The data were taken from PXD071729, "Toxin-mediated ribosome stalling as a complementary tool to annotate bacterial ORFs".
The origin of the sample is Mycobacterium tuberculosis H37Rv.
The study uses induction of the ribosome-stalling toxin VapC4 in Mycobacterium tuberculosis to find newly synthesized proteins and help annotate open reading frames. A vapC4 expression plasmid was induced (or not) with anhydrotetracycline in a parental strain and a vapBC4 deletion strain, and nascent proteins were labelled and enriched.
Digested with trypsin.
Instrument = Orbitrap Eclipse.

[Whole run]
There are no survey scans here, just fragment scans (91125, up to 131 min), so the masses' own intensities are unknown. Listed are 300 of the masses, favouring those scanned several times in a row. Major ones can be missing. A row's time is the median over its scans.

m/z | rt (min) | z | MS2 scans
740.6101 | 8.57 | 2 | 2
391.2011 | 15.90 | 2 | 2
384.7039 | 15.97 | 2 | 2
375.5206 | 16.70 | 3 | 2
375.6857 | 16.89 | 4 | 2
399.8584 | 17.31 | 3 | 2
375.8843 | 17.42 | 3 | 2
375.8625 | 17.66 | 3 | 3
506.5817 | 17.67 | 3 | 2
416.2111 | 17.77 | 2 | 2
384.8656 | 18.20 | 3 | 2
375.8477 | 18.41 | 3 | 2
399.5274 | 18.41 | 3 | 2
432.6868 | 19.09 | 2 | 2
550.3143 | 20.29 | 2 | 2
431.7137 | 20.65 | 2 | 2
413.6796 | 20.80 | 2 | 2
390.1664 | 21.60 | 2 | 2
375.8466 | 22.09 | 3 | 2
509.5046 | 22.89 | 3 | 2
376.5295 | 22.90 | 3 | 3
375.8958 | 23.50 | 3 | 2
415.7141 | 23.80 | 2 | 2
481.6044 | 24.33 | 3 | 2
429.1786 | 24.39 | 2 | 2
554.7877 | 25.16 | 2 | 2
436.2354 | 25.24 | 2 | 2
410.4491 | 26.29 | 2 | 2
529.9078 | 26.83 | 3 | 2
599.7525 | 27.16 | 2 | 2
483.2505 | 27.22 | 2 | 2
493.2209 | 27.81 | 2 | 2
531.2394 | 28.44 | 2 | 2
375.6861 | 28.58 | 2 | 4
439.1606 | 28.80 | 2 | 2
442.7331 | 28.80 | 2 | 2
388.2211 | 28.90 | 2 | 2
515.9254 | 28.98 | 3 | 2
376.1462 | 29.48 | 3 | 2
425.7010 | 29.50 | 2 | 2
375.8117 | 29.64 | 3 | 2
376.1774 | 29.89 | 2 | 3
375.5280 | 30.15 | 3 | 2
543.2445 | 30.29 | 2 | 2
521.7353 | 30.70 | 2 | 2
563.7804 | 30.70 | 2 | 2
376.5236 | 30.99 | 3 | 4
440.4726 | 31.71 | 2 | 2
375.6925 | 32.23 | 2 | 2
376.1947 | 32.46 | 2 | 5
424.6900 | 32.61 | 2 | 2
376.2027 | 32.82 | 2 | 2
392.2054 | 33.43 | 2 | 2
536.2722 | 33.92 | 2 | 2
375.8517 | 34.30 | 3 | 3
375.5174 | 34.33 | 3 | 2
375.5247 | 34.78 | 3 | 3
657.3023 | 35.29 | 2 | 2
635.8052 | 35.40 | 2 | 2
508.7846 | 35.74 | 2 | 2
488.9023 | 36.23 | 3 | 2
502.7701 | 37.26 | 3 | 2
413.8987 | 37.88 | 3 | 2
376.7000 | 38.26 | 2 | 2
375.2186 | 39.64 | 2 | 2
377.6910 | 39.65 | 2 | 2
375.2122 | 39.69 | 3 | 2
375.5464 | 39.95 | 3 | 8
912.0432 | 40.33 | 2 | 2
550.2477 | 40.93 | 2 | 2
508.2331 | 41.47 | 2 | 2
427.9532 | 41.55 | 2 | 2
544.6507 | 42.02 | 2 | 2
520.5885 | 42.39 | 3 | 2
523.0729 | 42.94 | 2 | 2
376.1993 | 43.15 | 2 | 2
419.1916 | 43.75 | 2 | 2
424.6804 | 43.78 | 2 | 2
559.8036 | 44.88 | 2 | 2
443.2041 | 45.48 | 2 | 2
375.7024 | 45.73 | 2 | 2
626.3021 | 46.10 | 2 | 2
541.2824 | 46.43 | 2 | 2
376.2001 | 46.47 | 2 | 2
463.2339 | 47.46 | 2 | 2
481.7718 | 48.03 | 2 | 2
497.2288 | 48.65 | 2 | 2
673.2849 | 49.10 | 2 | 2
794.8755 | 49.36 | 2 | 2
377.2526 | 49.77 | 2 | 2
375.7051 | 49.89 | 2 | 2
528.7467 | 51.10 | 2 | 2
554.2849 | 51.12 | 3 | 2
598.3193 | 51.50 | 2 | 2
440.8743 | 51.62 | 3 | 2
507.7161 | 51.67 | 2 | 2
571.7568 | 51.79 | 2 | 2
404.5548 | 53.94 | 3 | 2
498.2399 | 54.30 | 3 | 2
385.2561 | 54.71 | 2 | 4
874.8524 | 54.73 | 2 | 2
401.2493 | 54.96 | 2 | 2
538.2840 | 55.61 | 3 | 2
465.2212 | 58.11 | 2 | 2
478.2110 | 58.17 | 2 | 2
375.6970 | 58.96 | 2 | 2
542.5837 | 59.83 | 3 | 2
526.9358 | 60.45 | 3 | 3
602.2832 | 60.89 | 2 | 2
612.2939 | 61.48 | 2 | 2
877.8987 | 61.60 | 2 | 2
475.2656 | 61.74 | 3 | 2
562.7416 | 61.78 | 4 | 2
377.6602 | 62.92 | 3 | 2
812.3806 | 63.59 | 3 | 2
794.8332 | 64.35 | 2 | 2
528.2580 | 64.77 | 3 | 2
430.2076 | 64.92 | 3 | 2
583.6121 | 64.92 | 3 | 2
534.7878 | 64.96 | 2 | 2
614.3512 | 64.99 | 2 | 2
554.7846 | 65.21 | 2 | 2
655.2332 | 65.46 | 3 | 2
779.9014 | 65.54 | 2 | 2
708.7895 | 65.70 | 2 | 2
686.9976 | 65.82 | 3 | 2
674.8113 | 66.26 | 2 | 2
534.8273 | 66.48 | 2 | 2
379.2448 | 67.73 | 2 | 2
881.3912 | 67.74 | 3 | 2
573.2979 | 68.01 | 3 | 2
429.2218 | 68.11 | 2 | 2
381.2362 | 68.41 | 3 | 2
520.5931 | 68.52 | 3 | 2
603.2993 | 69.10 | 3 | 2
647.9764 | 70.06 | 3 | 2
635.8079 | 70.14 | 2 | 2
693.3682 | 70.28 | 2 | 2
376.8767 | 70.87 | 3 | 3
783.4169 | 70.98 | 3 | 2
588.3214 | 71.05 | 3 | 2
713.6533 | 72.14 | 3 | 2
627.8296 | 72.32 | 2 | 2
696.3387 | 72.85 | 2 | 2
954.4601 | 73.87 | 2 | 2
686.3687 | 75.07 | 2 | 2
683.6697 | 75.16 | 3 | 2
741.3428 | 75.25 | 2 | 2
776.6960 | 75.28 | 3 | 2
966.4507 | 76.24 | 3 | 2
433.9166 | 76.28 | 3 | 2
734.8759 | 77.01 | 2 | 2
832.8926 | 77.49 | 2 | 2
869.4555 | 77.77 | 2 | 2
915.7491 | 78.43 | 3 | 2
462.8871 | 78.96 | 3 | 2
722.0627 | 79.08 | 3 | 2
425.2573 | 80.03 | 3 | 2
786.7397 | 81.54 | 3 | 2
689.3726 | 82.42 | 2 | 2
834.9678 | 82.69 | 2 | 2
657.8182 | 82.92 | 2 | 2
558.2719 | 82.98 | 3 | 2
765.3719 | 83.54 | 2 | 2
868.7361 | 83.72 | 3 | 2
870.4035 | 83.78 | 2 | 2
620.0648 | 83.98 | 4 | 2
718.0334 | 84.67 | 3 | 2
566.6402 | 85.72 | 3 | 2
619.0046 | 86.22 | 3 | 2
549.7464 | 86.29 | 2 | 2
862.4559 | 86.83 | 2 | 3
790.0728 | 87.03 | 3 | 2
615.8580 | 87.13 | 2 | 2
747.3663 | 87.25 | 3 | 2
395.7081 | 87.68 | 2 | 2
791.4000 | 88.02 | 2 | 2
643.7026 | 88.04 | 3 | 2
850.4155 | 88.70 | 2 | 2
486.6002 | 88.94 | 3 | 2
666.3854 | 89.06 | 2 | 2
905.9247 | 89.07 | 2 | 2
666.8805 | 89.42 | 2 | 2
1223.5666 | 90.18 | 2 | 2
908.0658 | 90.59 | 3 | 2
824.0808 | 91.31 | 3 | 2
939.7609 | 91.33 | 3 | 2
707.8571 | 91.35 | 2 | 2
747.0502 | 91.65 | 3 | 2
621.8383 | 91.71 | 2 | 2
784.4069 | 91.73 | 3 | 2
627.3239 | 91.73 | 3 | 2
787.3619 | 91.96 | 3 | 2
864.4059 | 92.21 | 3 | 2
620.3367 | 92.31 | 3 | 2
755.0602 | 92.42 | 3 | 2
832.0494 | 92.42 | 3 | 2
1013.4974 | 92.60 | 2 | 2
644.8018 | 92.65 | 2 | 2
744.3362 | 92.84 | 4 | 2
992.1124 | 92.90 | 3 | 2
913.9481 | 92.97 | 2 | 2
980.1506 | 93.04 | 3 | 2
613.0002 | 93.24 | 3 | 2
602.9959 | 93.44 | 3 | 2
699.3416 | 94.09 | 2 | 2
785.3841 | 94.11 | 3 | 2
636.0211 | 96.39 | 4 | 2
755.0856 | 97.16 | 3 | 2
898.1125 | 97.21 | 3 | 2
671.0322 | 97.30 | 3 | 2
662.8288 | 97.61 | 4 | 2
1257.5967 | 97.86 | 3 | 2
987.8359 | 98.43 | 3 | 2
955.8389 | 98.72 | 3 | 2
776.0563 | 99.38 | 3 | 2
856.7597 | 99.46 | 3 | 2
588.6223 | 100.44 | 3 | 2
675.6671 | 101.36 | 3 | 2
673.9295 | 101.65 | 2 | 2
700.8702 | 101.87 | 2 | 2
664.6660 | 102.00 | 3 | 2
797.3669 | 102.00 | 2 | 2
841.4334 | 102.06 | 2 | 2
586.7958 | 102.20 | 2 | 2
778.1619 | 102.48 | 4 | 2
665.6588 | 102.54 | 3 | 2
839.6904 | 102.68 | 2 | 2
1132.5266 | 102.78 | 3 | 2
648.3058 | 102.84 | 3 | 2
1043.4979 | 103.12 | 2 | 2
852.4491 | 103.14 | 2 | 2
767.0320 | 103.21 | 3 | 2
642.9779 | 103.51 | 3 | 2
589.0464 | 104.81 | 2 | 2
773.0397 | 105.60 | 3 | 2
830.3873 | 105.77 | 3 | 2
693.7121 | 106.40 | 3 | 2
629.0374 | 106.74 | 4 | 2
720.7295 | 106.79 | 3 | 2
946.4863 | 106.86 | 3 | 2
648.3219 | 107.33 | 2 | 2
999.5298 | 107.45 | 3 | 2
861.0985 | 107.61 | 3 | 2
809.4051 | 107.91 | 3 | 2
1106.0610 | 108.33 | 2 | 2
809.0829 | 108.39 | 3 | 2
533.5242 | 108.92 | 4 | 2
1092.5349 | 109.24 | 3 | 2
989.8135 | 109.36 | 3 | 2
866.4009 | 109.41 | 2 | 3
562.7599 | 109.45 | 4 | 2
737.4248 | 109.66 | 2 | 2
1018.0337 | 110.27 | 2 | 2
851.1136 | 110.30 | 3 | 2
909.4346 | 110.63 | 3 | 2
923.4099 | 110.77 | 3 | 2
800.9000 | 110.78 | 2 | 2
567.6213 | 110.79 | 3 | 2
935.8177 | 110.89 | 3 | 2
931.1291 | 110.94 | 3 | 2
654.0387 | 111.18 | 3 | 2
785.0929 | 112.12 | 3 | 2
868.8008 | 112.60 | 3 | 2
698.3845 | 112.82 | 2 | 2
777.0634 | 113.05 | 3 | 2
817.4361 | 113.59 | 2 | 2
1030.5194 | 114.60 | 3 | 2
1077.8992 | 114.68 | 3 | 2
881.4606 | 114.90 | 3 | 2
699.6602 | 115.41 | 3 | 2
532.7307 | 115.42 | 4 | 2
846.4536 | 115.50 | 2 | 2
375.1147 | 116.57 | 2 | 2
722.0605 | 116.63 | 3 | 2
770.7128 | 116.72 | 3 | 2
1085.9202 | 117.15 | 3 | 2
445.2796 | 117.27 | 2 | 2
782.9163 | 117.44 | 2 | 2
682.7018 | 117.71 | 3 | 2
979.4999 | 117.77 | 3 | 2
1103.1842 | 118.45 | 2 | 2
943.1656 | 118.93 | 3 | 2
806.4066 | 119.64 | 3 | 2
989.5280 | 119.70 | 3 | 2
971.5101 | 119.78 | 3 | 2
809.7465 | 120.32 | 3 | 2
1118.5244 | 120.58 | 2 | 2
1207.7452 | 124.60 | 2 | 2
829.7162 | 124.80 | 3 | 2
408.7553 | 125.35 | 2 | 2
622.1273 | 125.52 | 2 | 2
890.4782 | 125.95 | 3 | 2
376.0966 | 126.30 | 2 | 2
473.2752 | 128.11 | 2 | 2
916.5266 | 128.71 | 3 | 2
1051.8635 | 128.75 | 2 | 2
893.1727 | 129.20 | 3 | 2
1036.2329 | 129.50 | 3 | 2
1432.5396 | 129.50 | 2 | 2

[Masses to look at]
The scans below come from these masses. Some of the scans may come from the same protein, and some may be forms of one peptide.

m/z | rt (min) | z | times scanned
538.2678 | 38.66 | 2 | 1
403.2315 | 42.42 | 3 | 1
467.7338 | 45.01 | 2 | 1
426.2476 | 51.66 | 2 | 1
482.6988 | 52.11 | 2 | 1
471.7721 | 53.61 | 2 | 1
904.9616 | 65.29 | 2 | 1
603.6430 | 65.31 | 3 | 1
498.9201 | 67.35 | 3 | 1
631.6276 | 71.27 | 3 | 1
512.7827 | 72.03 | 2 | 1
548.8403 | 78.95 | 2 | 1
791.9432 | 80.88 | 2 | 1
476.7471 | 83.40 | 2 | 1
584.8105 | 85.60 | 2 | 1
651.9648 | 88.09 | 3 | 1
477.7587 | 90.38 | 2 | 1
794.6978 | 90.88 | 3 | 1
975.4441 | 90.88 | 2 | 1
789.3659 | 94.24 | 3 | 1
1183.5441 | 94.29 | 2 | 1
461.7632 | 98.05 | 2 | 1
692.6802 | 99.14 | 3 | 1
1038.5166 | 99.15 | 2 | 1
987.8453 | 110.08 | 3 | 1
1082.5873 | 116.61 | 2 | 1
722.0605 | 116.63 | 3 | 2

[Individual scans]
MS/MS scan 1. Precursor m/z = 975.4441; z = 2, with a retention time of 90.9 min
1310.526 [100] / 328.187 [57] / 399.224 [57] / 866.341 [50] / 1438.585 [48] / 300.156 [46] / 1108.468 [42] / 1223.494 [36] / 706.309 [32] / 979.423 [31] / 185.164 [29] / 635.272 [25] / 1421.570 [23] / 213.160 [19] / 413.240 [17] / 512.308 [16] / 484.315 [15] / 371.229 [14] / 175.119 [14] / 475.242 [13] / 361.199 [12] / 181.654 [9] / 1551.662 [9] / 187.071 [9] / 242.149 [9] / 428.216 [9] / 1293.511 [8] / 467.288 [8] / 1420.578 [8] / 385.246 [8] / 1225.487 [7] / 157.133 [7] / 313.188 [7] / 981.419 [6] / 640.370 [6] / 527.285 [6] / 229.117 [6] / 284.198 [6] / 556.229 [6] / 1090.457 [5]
What each peak is:
175.119: y1
185.164: a2
187.071: internal DA
213.160: b2
229.117: internal LD
242.149: internal LQ
300.156: internal LDA
313.188: internal ALQ
328.187: b3
361.199: y2
371.229: a4
399.224: b4
413.240: internal LDAL
428.216: internal DALQ
475.242: y3
484.315: a5
512.308: b5
635.272: y4
640.370: b6
706.309: y5
866.341: y6
979.423: y7
1090.457: y8-H2O
1108.468: y8
1223.494: y9
1293.511: y10-NH3
1310.526: y10
1420.578: y11-H2O
1421.570: y11-NH3
1438.585: y11
1551.662: y12
Top hit: VLDALQSDELC(cam)AC(cam)NWR
ID confidence: 99%
Next best: -
Protein: Alkyl hydroperoxide reductase C (ahpC, P9WQB7)

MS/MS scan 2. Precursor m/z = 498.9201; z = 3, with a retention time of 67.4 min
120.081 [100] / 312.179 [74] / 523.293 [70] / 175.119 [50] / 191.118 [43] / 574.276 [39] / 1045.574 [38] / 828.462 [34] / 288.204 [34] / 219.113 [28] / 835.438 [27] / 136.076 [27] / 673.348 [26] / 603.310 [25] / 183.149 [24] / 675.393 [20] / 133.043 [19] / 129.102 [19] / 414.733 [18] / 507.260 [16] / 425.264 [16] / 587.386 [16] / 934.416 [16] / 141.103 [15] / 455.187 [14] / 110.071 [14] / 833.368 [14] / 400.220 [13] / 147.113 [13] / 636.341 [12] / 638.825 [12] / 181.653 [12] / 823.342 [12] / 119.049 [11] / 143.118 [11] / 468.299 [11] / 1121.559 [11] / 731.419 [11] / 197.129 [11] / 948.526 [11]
What each peak is:
110.071: imm(H)
120.081: imm(F)
133.043: imm(C(cam))
175.119: y1
191.118: a2
219.113: b2
288.204: y2
425.264: y3
523.293: y8++
603.310: y9++
638.825: y10++
835.438: y6
948.526: y7
1045.574: y8
Top hit: FAAC(cam)PIC(cam)HLHLR
ID confidence: 99%
Next best: -
Protein: Uncharacterized protein (Rv1676, O53923)

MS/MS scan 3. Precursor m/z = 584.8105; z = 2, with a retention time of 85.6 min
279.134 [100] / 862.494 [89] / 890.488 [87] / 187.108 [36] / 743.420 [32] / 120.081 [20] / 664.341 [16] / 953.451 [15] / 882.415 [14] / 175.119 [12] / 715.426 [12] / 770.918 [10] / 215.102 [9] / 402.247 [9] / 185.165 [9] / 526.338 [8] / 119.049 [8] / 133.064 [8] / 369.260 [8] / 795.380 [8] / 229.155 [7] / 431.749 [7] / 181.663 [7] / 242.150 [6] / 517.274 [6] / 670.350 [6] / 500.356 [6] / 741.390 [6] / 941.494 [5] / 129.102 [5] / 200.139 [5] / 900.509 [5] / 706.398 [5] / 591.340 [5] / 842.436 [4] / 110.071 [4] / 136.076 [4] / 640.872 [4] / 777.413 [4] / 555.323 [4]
What each peak is:
120.081: imm(F)
136.076: imm(Y)
185.165: a2
279.134: y2
369.260: b3
715.426: a7
743.420: b7
862.494: a8
890.488: b8
Top hit: VLRPGGYFPY
ID confidence: 45%
Next best: none of these, probability 55%
Protein: Phthiotriol/phenolphthiotriol dimycocerosates methyltransferase (Rv2952, P9WIN3), if the peptide is right

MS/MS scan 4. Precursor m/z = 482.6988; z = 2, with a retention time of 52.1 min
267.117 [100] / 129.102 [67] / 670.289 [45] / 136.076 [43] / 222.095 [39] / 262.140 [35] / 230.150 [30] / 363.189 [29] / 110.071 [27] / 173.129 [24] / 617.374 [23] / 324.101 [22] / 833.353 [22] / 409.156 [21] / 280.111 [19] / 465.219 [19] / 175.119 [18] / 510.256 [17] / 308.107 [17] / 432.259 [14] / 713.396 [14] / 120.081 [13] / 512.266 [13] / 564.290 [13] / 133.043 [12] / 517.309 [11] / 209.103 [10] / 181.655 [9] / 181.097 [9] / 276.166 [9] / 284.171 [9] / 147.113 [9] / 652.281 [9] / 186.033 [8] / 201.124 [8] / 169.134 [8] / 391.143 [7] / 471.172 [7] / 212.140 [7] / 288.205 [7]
What each peak is:
120.081: imm(F)
133.043: imm(C(cam))
136.076: imm(Y)
262.140: y2
267.117: a2
363.189: y3
391.143: internal C(cam)FT-H2O
409.156: internal C(cam)FT
471.172: internal YC(cam)F
510.256: y4
652.281: y5-H2O
670.289: y5
833.353: y6
Top hit: MYC(cam)FTKD
ID confidence: 99%
Next best: -
Protein: Phthiotriol/phenolphthiotriol dimycocerosates methyltransferase (Rv2952, P9WIN3)

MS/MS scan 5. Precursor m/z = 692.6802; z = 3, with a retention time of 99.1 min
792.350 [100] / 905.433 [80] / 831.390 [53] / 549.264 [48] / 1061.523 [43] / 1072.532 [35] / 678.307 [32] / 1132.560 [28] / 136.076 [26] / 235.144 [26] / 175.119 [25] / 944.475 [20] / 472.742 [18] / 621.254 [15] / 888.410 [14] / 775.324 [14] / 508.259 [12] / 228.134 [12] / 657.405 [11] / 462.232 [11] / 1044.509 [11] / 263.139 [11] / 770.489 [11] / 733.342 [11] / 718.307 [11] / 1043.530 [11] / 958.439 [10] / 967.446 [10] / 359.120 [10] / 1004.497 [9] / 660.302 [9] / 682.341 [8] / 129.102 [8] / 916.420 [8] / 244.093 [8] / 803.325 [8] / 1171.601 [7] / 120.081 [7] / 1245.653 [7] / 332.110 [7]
What each peak is:
136.076: imm(Y)
175.119: y1
228.134: internal VQ
235.144: a2
244.093: internal QD
263.139: b2
359.120: internal QDD
462.232: y4
549.264: y5
621.254: b5
660.302: y6-H2O
678.307: y6
718.307: b6
775.324: y7-NH3
792.350: y7
831.390: b7
888.410: y8-NH3
905.433: y8
944.475: b8
1004.497: y9
1061.523: y10
1072.532: b10
1132.560: y11
1171.601: b11
1245.653: y12
Top hit: YVQDDPLLAGVLNESTADR
ID confidence: 99%
Next best: -
Protein: Conserved protein (Rv2683, I6X540)

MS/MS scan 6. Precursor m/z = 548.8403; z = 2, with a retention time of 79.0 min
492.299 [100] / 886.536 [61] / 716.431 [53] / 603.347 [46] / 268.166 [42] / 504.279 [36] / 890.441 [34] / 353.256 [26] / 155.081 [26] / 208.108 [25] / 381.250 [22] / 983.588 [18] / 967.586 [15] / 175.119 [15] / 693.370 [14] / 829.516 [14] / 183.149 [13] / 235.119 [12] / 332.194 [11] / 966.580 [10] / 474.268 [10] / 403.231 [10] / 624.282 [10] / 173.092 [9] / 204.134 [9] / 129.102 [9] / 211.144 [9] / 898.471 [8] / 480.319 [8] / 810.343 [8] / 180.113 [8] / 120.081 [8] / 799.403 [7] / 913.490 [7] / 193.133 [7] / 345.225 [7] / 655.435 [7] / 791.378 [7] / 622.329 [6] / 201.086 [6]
What each peak is:
129.102: y1-H2O
155.081: internal PG
173.092: internal TA
183.149: a2
193.133: b2-H2O
204.134: y2
211.144: b2
268.166: b3
332.194: y4
353.256: a4
381.250: b4
403.231: y5
480.319: internal PGLLV
492.299: y11++
504.279: y6
603.347: y7
716.431: y8
829.516: y9
886.536: y10
983.588: y11
Top hit: LPGLLVTAGAGK
ID confidence: 99%
Next best: -
Protein: Conserved protein (Rv2683, I6X540)

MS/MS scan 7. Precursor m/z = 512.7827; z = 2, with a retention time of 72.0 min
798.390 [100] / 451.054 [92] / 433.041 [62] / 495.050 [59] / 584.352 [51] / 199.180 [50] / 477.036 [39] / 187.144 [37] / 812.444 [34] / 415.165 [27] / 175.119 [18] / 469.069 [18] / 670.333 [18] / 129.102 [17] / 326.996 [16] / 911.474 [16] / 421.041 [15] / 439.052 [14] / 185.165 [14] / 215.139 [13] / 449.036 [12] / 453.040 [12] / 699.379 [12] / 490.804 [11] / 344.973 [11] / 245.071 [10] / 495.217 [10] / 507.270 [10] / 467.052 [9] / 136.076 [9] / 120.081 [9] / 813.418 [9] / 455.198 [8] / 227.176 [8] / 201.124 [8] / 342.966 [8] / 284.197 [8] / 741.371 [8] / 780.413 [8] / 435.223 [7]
What each peak is:
120.081: imm(F)
136.076: imm(Y)
175.119: y1
199.180: a2
227.176: b2
284.197: b3
507.270: y4
670.333: y5
741.371: y6
798.390: y7
911.474: y8
Top hit: LLGAYQFGR
ID confidence: 99%
Next best: -
Protein: Maltokinase (mak, O07177)

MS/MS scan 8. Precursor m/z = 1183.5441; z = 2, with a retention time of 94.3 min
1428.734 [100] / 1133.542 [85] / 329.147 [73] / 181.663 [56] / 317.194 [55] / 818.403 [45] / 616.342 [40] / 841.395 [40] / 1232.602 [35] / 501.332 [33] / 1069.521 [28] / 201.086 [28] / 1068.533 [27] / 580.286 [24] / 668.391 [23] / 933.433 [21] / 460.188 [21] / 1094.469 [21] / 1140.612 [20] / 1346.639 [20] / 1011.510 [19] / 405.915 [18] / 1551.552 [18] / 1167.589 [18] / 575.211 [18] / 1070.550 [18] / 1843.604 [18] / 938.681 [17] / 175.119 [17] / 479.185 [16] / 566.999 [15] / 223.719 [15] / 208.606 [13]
What each peak is:
175.119: y1
201.086: b2
317.194: y3
329.147: b3
460.188: b4
616.342: y6
818.403: y8
933.433: y9
1133.542: y11
1232.602: y12
1428.734: y14
Top hit: AEQMAEDYPVVSIDSDALDAAR
ID confidence: 99%
Next best: -
Protein: Conserved protein (Rv2683, I6X540)

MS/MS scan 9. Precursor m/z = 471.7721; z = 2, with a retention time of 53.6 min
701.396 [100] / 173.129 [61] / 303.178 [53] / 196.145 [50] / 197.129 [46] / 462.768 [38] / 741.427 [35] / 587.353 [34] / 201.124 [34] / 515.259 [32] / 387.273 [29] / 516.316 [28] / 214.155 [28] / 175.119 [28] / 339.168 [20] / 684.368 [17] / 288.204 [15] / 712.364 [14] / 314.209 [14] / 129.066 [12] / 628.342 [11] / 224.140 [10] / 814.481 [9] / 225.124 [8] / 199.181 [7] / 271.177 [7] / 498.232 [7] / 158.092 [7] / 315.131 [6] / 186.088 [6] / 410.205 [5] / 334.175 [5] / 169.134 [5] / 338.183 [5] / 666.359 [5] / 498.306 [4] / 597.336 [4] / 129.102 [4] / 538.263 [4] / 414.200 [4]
What each peak is:
158.092: y1-NH3
175.119: y1
186.088: internal NA
214.155: a2
224.140: b2-H2O
225.124: b2-NH3
271.177: y2-NH3
288.204: y2
315.131: internal NAE
338.183: b3-H2O
339.168: b3-NH3
387.273: y3
410.205: b4-NH3
414.200: internal NAEV
462.768: prec-H2O++
498.306: y4-H2O
516.316: y4
538.263: b5-H2O
587.353: y5
684.368: y6-NH3
701.396: y6
814.481: y7
Top hit: QINAEVLR
ID confidence: 99%
Next best: -
Protein: Phthiotriol/phenolphthiotriol dimycocerosates methyltransferase (Rv2952, P9WIN3)
Probable co-eluting peptide: TVLIPDQR, charge 2, m/z 471.27; its peaks: b2 201.124, y2 303.178, b3 314.209, y4 515.259, y5 628.342, y6 741.427

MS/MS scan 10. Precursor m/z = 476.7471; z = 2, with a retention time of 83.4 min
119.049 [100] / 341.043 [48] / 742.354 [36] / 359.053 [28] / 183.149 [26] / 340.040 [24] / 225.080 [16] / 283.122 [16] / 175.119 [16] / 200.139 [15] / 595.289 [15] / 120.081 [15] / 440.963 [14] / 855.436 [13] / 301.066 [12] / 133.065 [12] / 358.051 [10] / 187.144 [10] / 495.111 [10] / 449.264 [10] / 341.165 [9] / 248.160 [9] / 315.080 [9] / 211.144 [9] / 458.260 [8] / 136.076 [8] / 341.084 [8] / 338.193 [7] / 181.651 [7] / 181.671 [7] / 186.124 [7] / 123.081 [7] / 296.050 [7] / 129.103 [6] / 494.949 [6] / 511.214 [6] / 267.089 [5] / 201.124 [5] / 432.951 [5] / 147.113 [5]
What each peak is:
120.081: imm(F)
175.119: y1
183.149: a2
211.144: b2
595.289: y5
742.354: y6
855.436: y7
Top hit: PLFSFEGR
ID confidence: 99%
Next best: -
Protein: Possible siderophore-binding protein (Rv3525c, I6YCB9)

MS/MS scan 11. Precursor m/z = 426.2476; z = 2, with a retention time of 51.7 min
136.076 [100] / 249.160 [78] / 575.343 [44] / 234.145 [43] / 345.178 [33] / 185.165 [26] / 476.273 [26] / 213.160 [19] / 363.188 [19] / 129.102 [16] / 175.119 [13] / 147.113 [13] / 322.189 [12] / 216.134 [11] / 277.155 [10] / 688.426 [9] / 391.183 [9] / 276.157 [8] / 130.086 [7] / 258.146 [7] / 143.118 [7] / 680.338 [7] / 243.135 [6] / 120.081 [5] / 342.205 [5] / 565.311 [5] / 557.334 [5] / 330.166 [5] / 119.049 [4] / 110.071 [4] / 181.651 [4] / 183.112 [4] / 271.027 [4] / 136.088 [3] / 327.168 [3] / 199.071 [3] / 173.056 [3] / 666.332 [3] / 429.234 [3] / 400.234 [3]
What each peak is:
129.102: y1-H2O
130.086: y1-NH3
136.076: imm(Y)
147.113: y1
185.165: internal IV-CO
213.160: internal IV
216.134: y2-H2O
234.145: y2
243.135: internal LE
249.160: a2
277.155: b2
330.166: internal LES
342.205: internal VLE
345.178: y3-H2O
363.188: y3
429.234: internal VLES
476.273: y4
557.334: y5-H2O
575.343: y5
688.426: y6
Top hit: YIVLESK
ID confidence: 99%
Next best: -
Protein: Uncharacterized protein (Rv0108c, O53630)

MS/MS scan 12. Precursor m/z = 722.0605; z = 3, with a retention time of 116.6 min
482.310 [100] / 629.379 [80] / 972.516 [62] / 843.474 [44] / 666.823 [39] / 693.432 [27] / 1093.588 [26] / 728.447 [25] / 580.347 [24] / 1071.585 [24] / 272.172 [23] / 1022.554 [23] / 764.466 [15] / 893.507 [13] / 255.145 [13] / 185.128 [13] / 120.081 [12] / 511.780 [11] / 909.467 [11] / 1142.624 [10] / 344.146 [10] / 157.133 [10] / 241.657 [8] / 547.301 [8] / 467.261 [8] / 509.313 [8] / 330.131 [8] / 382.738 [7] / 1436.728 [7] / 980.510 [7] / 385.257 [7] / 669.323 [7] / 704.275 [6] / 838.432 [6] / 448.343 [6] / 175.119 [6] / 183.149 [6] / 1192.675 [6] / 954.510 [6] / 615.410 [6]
What each peak is:
120.081: imm(F)
157.133: a2
175.119: y1
185.128: b2
241.657: y4++
255.145: y2-NH3
272.172: y2
330.131: internal AEE
344.146: internal VED
385.257: y3
467.261: b6
482.310: y4
580.347: b7
629.379: y5
693.432: b8
728.447: y6
764.466: b9
843.474: y7
893.507: b10
954.510: y8-H2O
972.516: y8
1022.554: b11
1071.585: y9
1093.588: b12
1142.624: y10
1436.728: b15
Top hit: IAAGGPILAEEAVEDVFPLPR
ID confidence: 99%
Next best: -
Protein: LexA repressor (lexA, P9WHR7)

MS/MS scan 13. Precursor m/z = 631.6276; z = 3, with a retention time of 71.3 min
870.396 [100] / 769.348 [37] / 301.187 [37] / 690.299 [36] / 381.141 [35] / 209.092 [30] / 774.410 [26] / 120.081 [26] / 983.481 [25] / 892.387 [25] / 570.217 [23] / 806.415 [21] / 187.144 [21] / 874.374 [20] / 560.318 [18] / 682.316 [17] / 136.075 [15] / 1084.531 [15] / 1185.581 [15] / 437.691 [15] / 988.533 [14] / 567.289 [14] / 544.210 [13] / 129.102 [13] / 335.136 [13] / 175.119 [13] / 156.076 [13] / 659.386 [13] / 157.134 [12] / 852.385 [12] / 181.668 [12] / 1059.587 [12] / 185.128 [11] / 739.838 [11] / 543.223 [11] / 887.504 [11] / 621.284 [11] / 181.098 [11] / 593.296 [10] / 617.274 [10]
What each peak is:
120.081: imm(F)
129.102: y1-H2O
136.075: imm(Y)
209.092: b2-NH3
301.187: y3
381.141: b4-NH3
543.223: b5-H2O
544.210: b5-NH3
567.289: y5
593.296: y11++
682.316: y6
739.838: y13-NH3++
769.348: y7
852.385: y8-H2O
870.396: y8
892.387: b8-H2O
983.481: y9
1084.531: y10
1185.581: y11
Top hit: QPGDYFTTITSDEHPGK
ID confidence: 99%
Next best: -
Protein: Alkyl hydroperoxide reductase C (ahpC, P9WQB7)
Probable co-eluting peptide: MAATLDVISQGR, charge 2, m/z 631.33; its peaks: y1 175.119, y5 560.318, y6 659.386, y7 774.410, y10 1059.587

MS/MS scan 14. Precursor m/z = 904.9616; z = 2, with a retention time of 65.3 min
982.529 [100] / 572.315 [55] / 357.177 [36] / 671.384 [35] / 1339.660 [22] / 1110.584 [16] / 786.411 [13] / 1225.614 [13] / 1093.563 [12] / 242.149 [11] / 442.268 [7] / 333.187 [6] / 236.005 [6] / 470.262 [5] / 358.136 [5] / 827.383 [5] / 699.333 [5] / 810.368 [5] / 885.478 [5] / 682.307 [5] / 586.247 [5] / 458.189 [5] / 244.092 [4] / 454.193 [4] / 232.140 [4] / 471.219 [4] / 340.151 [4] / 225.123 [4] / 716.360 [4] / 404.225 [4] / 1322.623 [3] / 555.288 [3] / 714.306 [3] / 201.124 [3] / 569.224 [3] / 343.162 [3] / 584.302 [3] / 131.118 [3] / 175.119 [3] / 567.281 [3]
What each peak is:
175.119: y1
225.123: b2-NH3
232.140: y2
242.149: b2
244.092: internal QD
333.187: y3
340.151: b3-NH3
343.162: internal DIN
357.177: b3
358.136: internal NDQ
404.225: y4
442.268: a4
458.189: internal DIND
470.262: b4
471.219: internal QDIN
555.288: y6-NH3
567.281: b5-NH3
572.315: y6
584.302: b5
671.384: y7
682.307: b6-NH3
699.333: b6
786.411: y8
810.368: b7-NH3
827.383: b7
885.478: y9
982.529: y10
1093.563: y11-NH3
1110.584: y11
1225.614: y12
1322.623: y13-NH3
1339.660: y13
Top hit: LQDINDQPVDVPAATGR
ID confidence: 99%
Next best: -
Protein: Uncharacterized protein (Rv1676, O53923)

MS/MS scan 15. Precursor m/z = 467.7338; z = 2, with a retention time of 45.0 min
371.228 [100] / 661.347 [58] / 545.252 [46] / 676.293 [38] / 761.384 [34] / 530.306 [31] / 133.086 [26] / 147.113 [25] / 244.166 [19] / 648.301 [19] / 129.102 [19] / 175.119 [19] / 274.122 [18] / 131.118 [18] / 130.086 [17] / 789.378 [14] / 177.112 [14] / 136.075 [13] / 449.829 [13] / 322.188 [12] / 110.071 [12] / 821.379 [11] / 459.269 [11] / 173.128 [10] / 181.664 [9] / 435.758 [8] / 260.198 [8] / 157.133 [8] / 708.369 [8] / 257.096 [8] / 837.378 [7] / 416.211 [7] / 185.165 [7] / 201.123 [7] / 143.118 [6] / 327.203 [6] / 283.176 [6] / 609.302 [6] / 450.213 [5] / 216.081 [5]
What each peak is:
175.119: y1
274.122: b2
459.269: y4
530.306: y5
661.347: y6
821.379: y7
Top hit: LC(cam)MAAVNR
ID confidence: 99%
Next best: -
Protein: Cytochrome P450 143 (cyp143, P9WPL3)

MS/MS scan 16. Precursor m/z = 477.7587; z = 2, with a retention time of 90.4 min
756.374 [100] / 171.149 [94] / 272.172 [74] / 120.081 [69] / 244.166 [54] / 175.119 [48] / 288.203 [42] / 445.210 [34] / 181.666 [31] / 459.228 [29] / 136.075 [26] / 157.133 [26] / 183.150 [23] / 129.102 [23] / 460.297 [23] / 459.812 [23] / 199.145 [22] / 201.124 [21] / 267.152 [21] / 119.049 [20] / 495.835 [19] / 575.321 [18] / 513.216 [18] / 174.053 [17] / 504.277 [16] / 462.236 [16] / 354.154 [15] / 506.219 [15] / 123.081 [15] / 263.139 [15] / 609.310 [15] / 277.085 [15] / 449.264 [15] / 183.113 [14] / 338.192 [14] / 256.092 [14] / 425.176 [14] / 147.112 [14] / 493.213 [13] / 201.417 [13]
What each peak is:
120.081: imm(F)
129.102: y1-H2O
147.112: y1
171.149: a2
199.145: b2
244.166: y2
445.210: y3-NH3
462.236: y3
513.216: internal FFW(diox)
609.310: y4
756.374: y5
Top hit: VVFFW(diox)PK
ID confidence: 90%
Next best: -
Protein: Alkyl hydroperoxide reductase C (ahpC, P9WQB7)

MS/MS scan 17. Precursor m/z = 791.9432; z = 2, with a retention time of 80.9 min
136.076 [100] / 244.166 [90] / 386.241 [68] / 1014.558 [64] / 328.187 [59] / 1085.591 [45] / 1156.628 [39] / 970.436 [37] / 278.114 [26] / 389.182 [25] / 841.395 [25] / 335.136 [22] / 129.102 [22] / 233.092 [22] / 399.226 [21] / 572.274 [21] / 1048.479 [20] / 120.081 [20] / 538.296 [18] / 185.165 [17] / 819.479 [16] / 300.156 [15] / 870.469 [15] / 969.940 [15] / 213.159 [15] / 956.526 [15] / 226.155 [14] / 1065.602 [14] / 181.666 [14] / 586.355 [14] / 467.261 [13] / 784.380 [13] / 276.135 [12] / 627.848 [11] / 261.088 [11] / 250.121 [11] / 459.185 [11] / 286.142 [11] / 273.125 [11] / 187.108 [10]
What each peak is:
129.102: y1-H2O
185.165: a2
213.159: b2
286.142: internal DVA
328.187: b3
386.241: y4
399.226: internal LDVA
586.355: y6
1014.558: y11
1085.591: y12
1156.628: y13
Top hit: VLDVAAGSGNISLPAAK
ID confidence: 90%
Next best: -
Protein: Uncharacterized protein Rv1405c (Rv1405c, P9WLY7)

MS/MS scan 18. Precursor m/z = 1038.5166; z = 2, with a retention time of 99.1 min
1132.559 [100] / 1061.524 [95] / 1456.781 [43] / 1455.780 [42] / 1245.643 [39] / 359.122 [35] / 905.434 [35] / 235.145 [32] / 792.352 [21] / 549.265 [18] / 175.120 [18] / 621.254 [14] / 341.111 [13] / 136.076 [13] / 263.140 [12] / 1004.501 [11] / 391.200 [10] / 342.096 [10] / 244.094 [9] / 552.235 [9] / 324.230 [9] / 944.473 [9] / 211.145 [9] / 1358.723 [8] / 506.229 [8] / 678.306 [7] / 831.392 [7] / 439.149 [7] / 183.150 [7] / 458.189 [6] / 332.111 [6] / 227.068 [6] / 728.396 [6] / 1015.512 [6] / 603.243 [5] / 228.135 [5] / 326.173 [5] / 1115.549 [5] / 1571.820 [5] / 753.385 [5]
The same neutral mass as scan 5, at another charge and at about the same time. Recurring here: scan 5's y5, y6, y7, y8, y9, y10, y11 and y12.
What each peak is:
136.076: imm(Y)
175.120: y1
183.150: internal PL-CO
211.145: internal PL
228.135: internal VQ
235.145: a2
244.094: internal QD
263.140: b2
324.230: internal PLL
326.173: internal DPL
359.122: internal QDD
391.200: b3
458.189: internal VQDD
506.229: b4
549.265: y5
603.243: b5-H2O
621.254: b5
678.306: y6
728.396: y14++
792.352: y7
831.392: b7
905.434: y8
944.473: b8
1004.501: y9
1015.512: b9
1061.524: y10
1115.549: y11-NH3
1132.559: y11
1245.643: y12
1358.723: y13
1455.780: y14
1456.781: y14 isotope
Top hit: YVQDDPLLAGVLNESTADR
ID confidence: 99%
Next best: -
Protein: Conserved protein (Rv2683, I6X540)

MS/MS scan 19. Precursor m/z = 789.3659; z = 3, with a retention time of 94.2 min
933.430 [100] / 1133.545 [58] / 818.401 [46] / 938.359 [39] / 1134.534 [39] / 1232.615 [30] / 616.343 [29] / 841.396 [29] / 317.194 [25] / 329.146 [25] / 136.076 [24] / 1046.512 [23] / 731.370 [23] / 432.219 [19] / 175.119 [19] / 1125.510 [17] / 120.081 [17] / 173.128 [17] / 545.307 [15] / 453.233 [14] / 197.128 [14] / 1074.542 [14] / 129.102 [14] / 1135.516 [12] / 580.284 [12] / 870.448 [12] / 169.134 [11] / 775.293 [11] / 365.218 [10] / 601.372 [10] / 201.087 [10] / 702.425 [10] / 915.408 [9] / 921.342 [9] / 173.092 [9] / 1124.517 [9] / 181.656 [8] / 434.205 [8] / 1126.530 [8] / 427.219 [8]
The same neutral mass as scan 8, in a different charge state and at about the same time. The peaks in common include that scan's b3, y1, y3, y6, y8, y9, y11 and y12.
What each peak is:
136.076: imm(Y)
169.134: internal PV-CO
173.092: a2
175.119: y1
197.128: internal PV
201.087: b2
317.194: y3
329.146: b3
432.219: y4
545.307: y5
616.343: y6
731.370: y7
775.293: b7
818.401: y8
933.430: y9
938.359: b8
1046.512: y10
1133.545: y11
1232.615: y12
Top hit: AEQMAEDYPVVSIDSDALDAAR
ID confidence: 99%
Next best: -
Protein: Conserved protein (Rv2683, I6X540)

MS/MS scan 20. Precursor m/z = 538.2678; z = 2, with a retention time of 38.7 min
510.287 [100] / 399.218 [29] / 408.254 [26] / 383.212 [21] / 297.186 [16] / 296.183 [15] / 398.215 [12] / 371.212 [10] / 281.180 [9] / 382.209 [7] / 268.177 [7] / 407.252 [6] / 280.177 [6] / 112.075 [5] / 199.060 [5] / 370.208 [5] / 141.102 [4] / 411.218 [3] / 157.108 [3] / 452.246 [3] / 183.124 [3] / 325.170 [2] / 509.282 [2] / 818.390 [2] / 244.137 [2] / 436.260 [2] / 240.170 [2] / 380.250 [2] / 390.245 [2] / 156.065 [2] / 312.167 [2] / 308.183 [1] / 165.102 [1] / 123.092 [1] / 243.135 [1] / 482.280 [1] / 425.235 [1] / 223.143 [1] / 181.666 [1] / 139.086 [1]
What each peak is: nothing assigned
Top hit: none found

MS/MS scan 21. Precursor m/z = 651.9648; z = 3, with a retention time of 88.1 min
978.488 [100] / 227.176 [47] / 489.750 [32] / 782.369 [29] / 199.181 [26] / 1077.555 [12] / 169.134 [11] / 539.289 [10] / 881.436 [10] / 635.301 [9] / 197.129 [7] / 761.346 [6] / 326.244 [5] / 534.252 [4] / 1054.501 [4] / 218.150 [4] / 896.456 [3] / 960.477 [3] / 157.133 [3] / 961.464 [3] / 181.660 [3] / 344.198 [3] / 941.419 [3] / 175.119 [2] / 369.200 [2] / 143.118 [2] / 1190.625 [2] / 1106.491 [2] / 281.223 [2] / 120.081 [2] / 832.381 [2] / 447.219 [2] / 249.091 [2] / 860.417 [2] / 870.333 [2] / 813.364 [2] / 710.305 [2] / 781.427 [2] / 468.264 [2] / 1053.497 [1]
What each peak is:
175.119: y1
710.305: y5
870.333: y6
Top hit: VLDALQSDELC(cam)AC(cam)NW(kyn)R
ID confidence: 40%
Next best: none of these, probability 60%
Protein: Alkyl hydroperoxide reductase C (ahpC, P9WQB7), if the peptide is right

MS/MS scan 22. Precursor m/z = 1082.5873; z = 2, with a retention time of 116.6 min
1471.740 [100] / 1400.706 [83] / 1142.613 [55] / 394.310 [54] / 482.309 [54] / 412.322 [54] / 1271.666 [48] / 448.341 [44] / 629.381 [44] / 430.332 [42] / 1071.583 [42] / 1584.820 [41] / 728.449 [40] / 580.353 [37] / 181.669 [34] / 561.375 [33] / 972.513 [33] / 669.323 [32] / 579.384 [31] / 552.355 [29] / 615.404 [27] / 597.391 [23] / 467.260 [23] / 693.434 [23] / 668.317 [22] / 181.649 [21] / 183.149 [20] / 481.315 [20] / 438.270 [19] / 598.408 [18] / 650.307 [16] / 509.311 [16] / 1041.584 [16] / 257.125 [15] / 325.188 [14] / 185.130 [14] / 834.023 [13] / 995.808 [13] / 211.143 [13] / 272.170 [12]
The same neutral mass as scan 12, in a different charge state and at about the same time. Shared peaks include scan 12's b8, y2, y4, y5, y6, y8, y9 and y10.
What each peak is:
183.149: internal PI-CO
185.130: b2
211.143: internal PI
257.125: internal AAGG
272.170: y2
325.188: internal GGPI
467.260: b6
482.309: y4
580.353: b7
629.381: y5
693.434: b8
728.449: y6
972.513: y8
1071.583: y9
1142.613: y10
1271.666: y11
1400.706: y12
1471.740: y13
1584.820: y14
Top hit: IAAGGPILAEEAVEDVFPLPR
ID confidence: 99%
Next best: -
Protein: LexA repressor (lexA, P9WHR7)

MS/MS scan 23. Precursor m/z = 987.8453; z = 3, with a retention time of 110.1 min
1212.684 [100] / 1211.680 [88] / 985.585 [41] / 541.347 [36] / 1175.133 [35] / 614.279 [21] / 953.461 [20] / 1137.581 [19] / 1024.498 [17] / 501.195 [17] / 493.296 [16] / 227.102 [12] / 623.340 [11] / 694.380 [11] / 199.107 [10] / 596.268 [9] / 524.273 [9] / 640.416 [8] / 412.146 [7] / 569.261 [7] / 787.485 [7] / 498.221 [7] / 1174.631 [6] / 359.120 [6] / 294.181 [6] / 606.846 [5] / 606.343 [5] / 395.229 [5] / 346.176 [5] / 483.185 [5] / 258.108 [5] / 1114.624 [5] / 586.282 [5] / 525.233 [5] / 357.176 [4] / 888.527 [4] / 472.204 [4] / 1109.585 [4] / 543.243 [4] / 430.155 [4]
What each peak is:
199.107: internal PT
227.102: internal PE
258.108: internal DAA
294.181: internal PPV
346.176: internal PTF
357.176: internal EVAG
359.120: b4
395.229: internal PPVT
412.146: b5-H2O
430.155: b5
483.185: b6-H2O
493.296: y9++
501.195: b6
524.273: internal PPVTE
541.347: y5
586.282: a7
596.268: b7-H2O
606.343: y11++
606.846: y11++ isotope
614.279: b7
623.340: internal PPVTEV
640.416: y6
787.485: y7
888.527: y8
985.585: y9
1114.624: y10
1174.631: y23++
1211.680: y11
1212.684: y11 isotope
Top hit: GADDAALPPVTEVAGSDALPEPTFVPVLGR
ID confidence: 90%
Next best: -
Protein: LexA repressor (lexA, P9WHR7)

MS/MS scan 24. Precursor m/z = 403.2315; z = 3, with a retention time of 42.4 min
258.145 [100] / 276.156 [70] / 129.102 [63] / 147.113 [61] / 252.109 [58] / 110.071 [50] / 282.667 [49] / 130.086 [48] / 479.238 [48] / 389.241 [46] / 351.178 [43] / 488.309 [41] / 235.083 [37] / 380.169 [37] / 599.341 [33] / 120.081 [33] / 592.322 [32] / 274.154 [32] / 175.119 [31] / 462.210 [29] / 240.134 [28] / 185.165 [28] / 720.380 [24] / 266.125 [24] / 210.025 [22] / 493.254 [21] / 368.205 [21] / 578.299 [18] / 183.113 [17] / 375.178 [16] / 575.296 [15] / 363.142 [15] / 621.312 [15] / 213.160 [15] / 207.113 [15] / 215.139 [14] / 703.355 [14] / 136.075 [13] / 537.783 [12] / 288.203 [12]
What each peak is:
110.071: imm(H)
129.102: y1-H2O
130.086: y1-NH3
147.113: y1
185.165: internal VI-CO
213.160: internal VI
252.109: internal NH
258.145: y2-H2O
266.125: internal HQ
276.156: y2
351.178: b3
380.169: internal NHQ
389.241: y3
462.210: b4-NH3
479.238: b4
488.309: y4
493.254: internal NHQL
575.296: b5-NH3
592.322: b5
599.341: y5-NH3
703.355: b6-NH3
720.380: b6
Top hit: VNHQLQVIEK
ID confidence: 99%
Next best: -
Protein: Uncharacterized protein (Rv0108c, O53630)

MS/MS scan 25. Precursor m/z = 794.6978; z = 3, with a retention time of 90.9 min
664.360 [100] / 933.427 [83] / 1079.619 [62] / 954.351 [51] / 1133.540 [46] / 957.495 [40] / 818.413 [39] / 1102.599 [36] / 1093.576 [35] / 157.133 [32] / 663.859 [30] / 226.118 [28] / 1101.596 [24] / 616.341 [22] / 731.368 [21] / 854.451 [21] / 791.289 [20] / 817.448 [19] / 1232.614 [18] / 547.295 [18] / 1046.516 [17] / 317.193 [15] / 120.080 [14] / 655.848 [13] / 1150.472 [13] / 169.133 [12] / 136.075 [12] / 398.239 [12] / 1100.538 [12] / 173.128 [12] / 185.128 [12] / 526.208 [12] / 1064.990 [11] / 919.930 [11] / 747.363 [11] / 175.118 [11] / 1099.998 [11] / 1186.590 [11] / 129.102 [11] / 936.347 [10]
Compared with scan 19, the neutral mass is about 16.00 Da heavier. Recurring here: that scan's y1, y3, y6, y7, y9, y10, y11 and y12. Moved by the same mass: that scan's b7 to 791.289, b8 to 954.351.
What each peak is:
136.075: imm(Y)
175.118: y1
317.193: y3
616.341: y6
731.368: y7
791.289: b7
933.427: y9
936.347: b8-H2O
954.351: b8
1046.516: y10
1133.540: y11
1150.472: b10
1232.614: y12
Top hit: AEQM(ox)AEDYPVVSIDSDALDAAR
ID confidence: 99%
Next best: -
Protein: Conserved protein (Rv2683, I6X540)

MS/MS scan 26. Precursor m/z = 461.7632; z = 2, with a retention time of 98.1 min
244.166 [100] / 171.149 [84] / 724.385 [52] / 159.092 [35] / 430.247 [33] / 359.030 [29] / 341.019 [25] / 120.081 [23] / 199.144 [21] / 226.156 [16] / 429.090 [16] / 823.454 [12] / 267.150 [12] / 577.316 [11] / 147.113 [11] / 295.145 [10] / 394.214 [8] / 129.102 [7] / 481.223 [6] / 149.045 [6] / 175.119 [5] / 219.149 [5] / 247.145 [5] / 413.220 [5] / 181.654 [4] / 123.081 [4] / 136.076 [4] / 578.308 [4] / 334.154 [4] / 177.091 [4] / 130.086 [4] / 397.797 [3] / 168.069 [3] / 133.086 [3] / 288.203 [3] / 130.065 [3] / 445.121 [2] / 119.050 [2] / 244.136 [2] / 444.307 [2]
Relative to scan 16, the neutral mass is about 31.99 Da lighter. Shared peaks include that scan's b2, y1 and y2. Shifted by that mass: that scan's y3 to 430.247, y4 to 577.316, y5 to 724.385.
What each peak is:
120.081: imm(F)
129.102: y1-H2O
130.086: y1-NH3
147.113: y1
159.092: imm(W)
171.149: a2
199.144: b2
219.149: internal VF-CO
226.156: y2-H2O
244.166: y2
247.145: internal VF
267.150: internal FF-CO
295.145: internal FF
334.154: internal FW
394.214: internal VFF
413.220: y3-NH3
430.247: y3
481.223: internal FFW
577.316: y4
724.385: y5
823.454: y6
Top hit: VVFFWPK
ID confidence: 99%
Next best: -
Protein: Alkyl hydroperoxide reductase C (ahpC, P9WQB7)

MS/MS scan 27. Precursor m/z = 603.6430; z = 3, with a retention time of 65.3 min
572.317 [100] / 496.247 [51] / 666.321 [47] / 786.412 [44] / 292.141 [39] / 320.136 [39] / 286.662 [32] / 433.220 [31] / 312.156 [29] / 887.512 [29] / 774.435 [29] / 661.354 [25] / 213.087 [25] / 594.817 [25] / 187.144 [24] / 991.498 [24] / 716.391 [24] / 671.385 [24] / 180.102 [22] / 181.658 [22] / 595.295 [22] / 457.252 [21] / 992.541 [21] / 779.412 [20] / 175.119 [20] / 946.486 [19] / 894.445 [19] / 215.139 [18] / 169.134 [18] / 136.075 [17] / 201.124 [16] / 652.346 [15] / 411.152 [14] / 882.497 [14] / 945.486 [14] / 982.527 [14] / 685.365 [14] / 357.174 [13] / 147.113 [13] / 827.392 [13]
Same neutral mass as scan 14, in a different charge state and at about the same time. Shared peaks include scan 14's b3, b7, y1, y6, y7, y8 and y10.
What each peak is:
175.119: y1
286.662: y6++
312.156: internal PVD
357.174: b3
457.252: y5-H2O
572.317: y6
671.385: y7
786.412: y8
827.392: b7
982.527: y10
Top hit: LQDINDQPVDVPAATGR
ID confidence: 90%
Next best: -
Protein: Uncharacterized protein (Rv1676, O53923)

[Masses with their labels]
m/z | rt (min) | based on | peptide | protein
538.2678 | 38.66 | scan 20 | unknown | -
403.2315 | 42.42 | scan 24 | VNHQLQVIEK | Uncharacterized protein (O53630)
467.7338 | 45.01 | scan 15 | LC(cam)MAAVNR | cyp143
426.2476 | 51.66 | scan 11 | YIVLESK | Uncharacterized protein (O53630)
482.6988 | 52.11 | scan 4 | MYC(cam)FTKD | Rv2952
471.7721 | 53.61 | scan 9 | QINAEVLR | Rv2952
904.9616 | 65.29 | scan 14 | LQDINDQPVDVPAATGR | Uncharacterized protein (O53923)
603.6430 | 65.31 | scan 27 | LQDINDQPVDVPAATGR | Uncharacterized protein (O53923)
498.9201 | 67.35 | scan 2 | FAAC(cam)PIC(cam)HLHLR | Uncharacterized protein (O53923)
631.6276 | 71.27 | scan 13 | QPGDYFTTITSDEHPGK | ahpC
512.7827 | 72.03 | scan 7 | LLGAYQFGR | mak
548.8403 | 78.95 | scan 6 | LPGLLVTAGAGK | Conserved protein (I6X540)
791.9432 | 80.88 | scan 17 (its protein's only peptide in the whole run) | VLDVAAGSGNISLPAAK | Rv1405c (rests on one peptide)
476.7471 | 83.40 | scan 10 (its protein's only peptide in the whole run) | PLFSFEGR | Possible siderophore-binding protein (I6YCB9) (rests on one peptide)
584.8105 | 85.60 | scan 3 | VLRPGGYFPY (only a guess) | Rv2952, if the peptide is right
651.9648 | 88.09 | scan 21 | VLDALQSDELC(cam)AC(cam)NW(kyn)R (only a guess) | ahpC, if the peptide is right
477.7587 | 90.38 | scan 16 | VVFFW(diox)PK | ahpC
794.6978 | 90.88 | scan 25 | AEQM(ox)AEDYPVVSIDSDALDAAR | Conserved protein (I6X540)
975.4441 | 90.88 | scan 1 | VLDALQSDELC(cam)AC(cam)NWR | ahpC
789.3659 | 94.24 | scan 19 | AEQMAEDYPVVSIDSDALDAAR | Conserved protein (I6X540)
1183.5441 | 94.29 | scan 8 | AEQMAEDYPVVSIDSDALDAAR | Conserved protein (I6X540)
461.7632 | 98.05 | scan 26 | VVFFWPK | ahpC
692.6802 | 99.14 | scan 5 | YVQDDPLLAGVLNESTADR | Conserved protein (I6X540)
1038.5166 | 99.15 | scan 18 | YVQDDPLLAGVLNESTADR | Conserved protein (I6X540)
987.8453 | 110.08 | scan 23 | GADDAALPPVTEVAGSDALPEPTFVPVLGR | lexA
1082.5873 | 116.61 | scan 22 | IAAGGPILAEEAVEDVFPLPR | lexA
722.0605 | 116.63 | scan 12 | IAAGGPILAEEAVEDVFPLPR | lexA

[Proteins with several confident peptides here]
- Scans 1, 13, 16 and 26: 3 peptides of Alkyl hydroperoxide reductase C (ahpC, P9WQB7). These scans cover residues 30-46, 49-55 and 164-179 of its 195 residues. Scan 21 may belong here too.
- Scans 2, 14 and 27: 2 peptides of Uncharacterized protein (Rv1676, O53923). These scans cover residues 59-75 and 83-94 of its 234 residues.
- Scans 4 and 9: 2 peptides of Phthiotriol/phenolphthiotriol dimycocerosates methyltransferase (Rv2952, P9WIN3). These scans cover residues 208-215 and 264-270 of its 270 residues. Scan 3 may belong here too.
- Scans 5, 6, 8, 18, 19 and 25: 3 peptides of Conserved protein (Rv2683, I6X540). These scans cover residues 21-42, 49-60 and 78-96 of its 165 residues.
- Scans 11 and 24: 2 peptides of Uncharacterized protein (Rv0108c, O53630). These scans cover residues 23-29 and 44-53 of its 69 residues.
- Scans 12, 22 and 23: 2 peptides of LexA repressor (lexA, P9WHR7). These scans cover residues 93-143 of its 236 residues.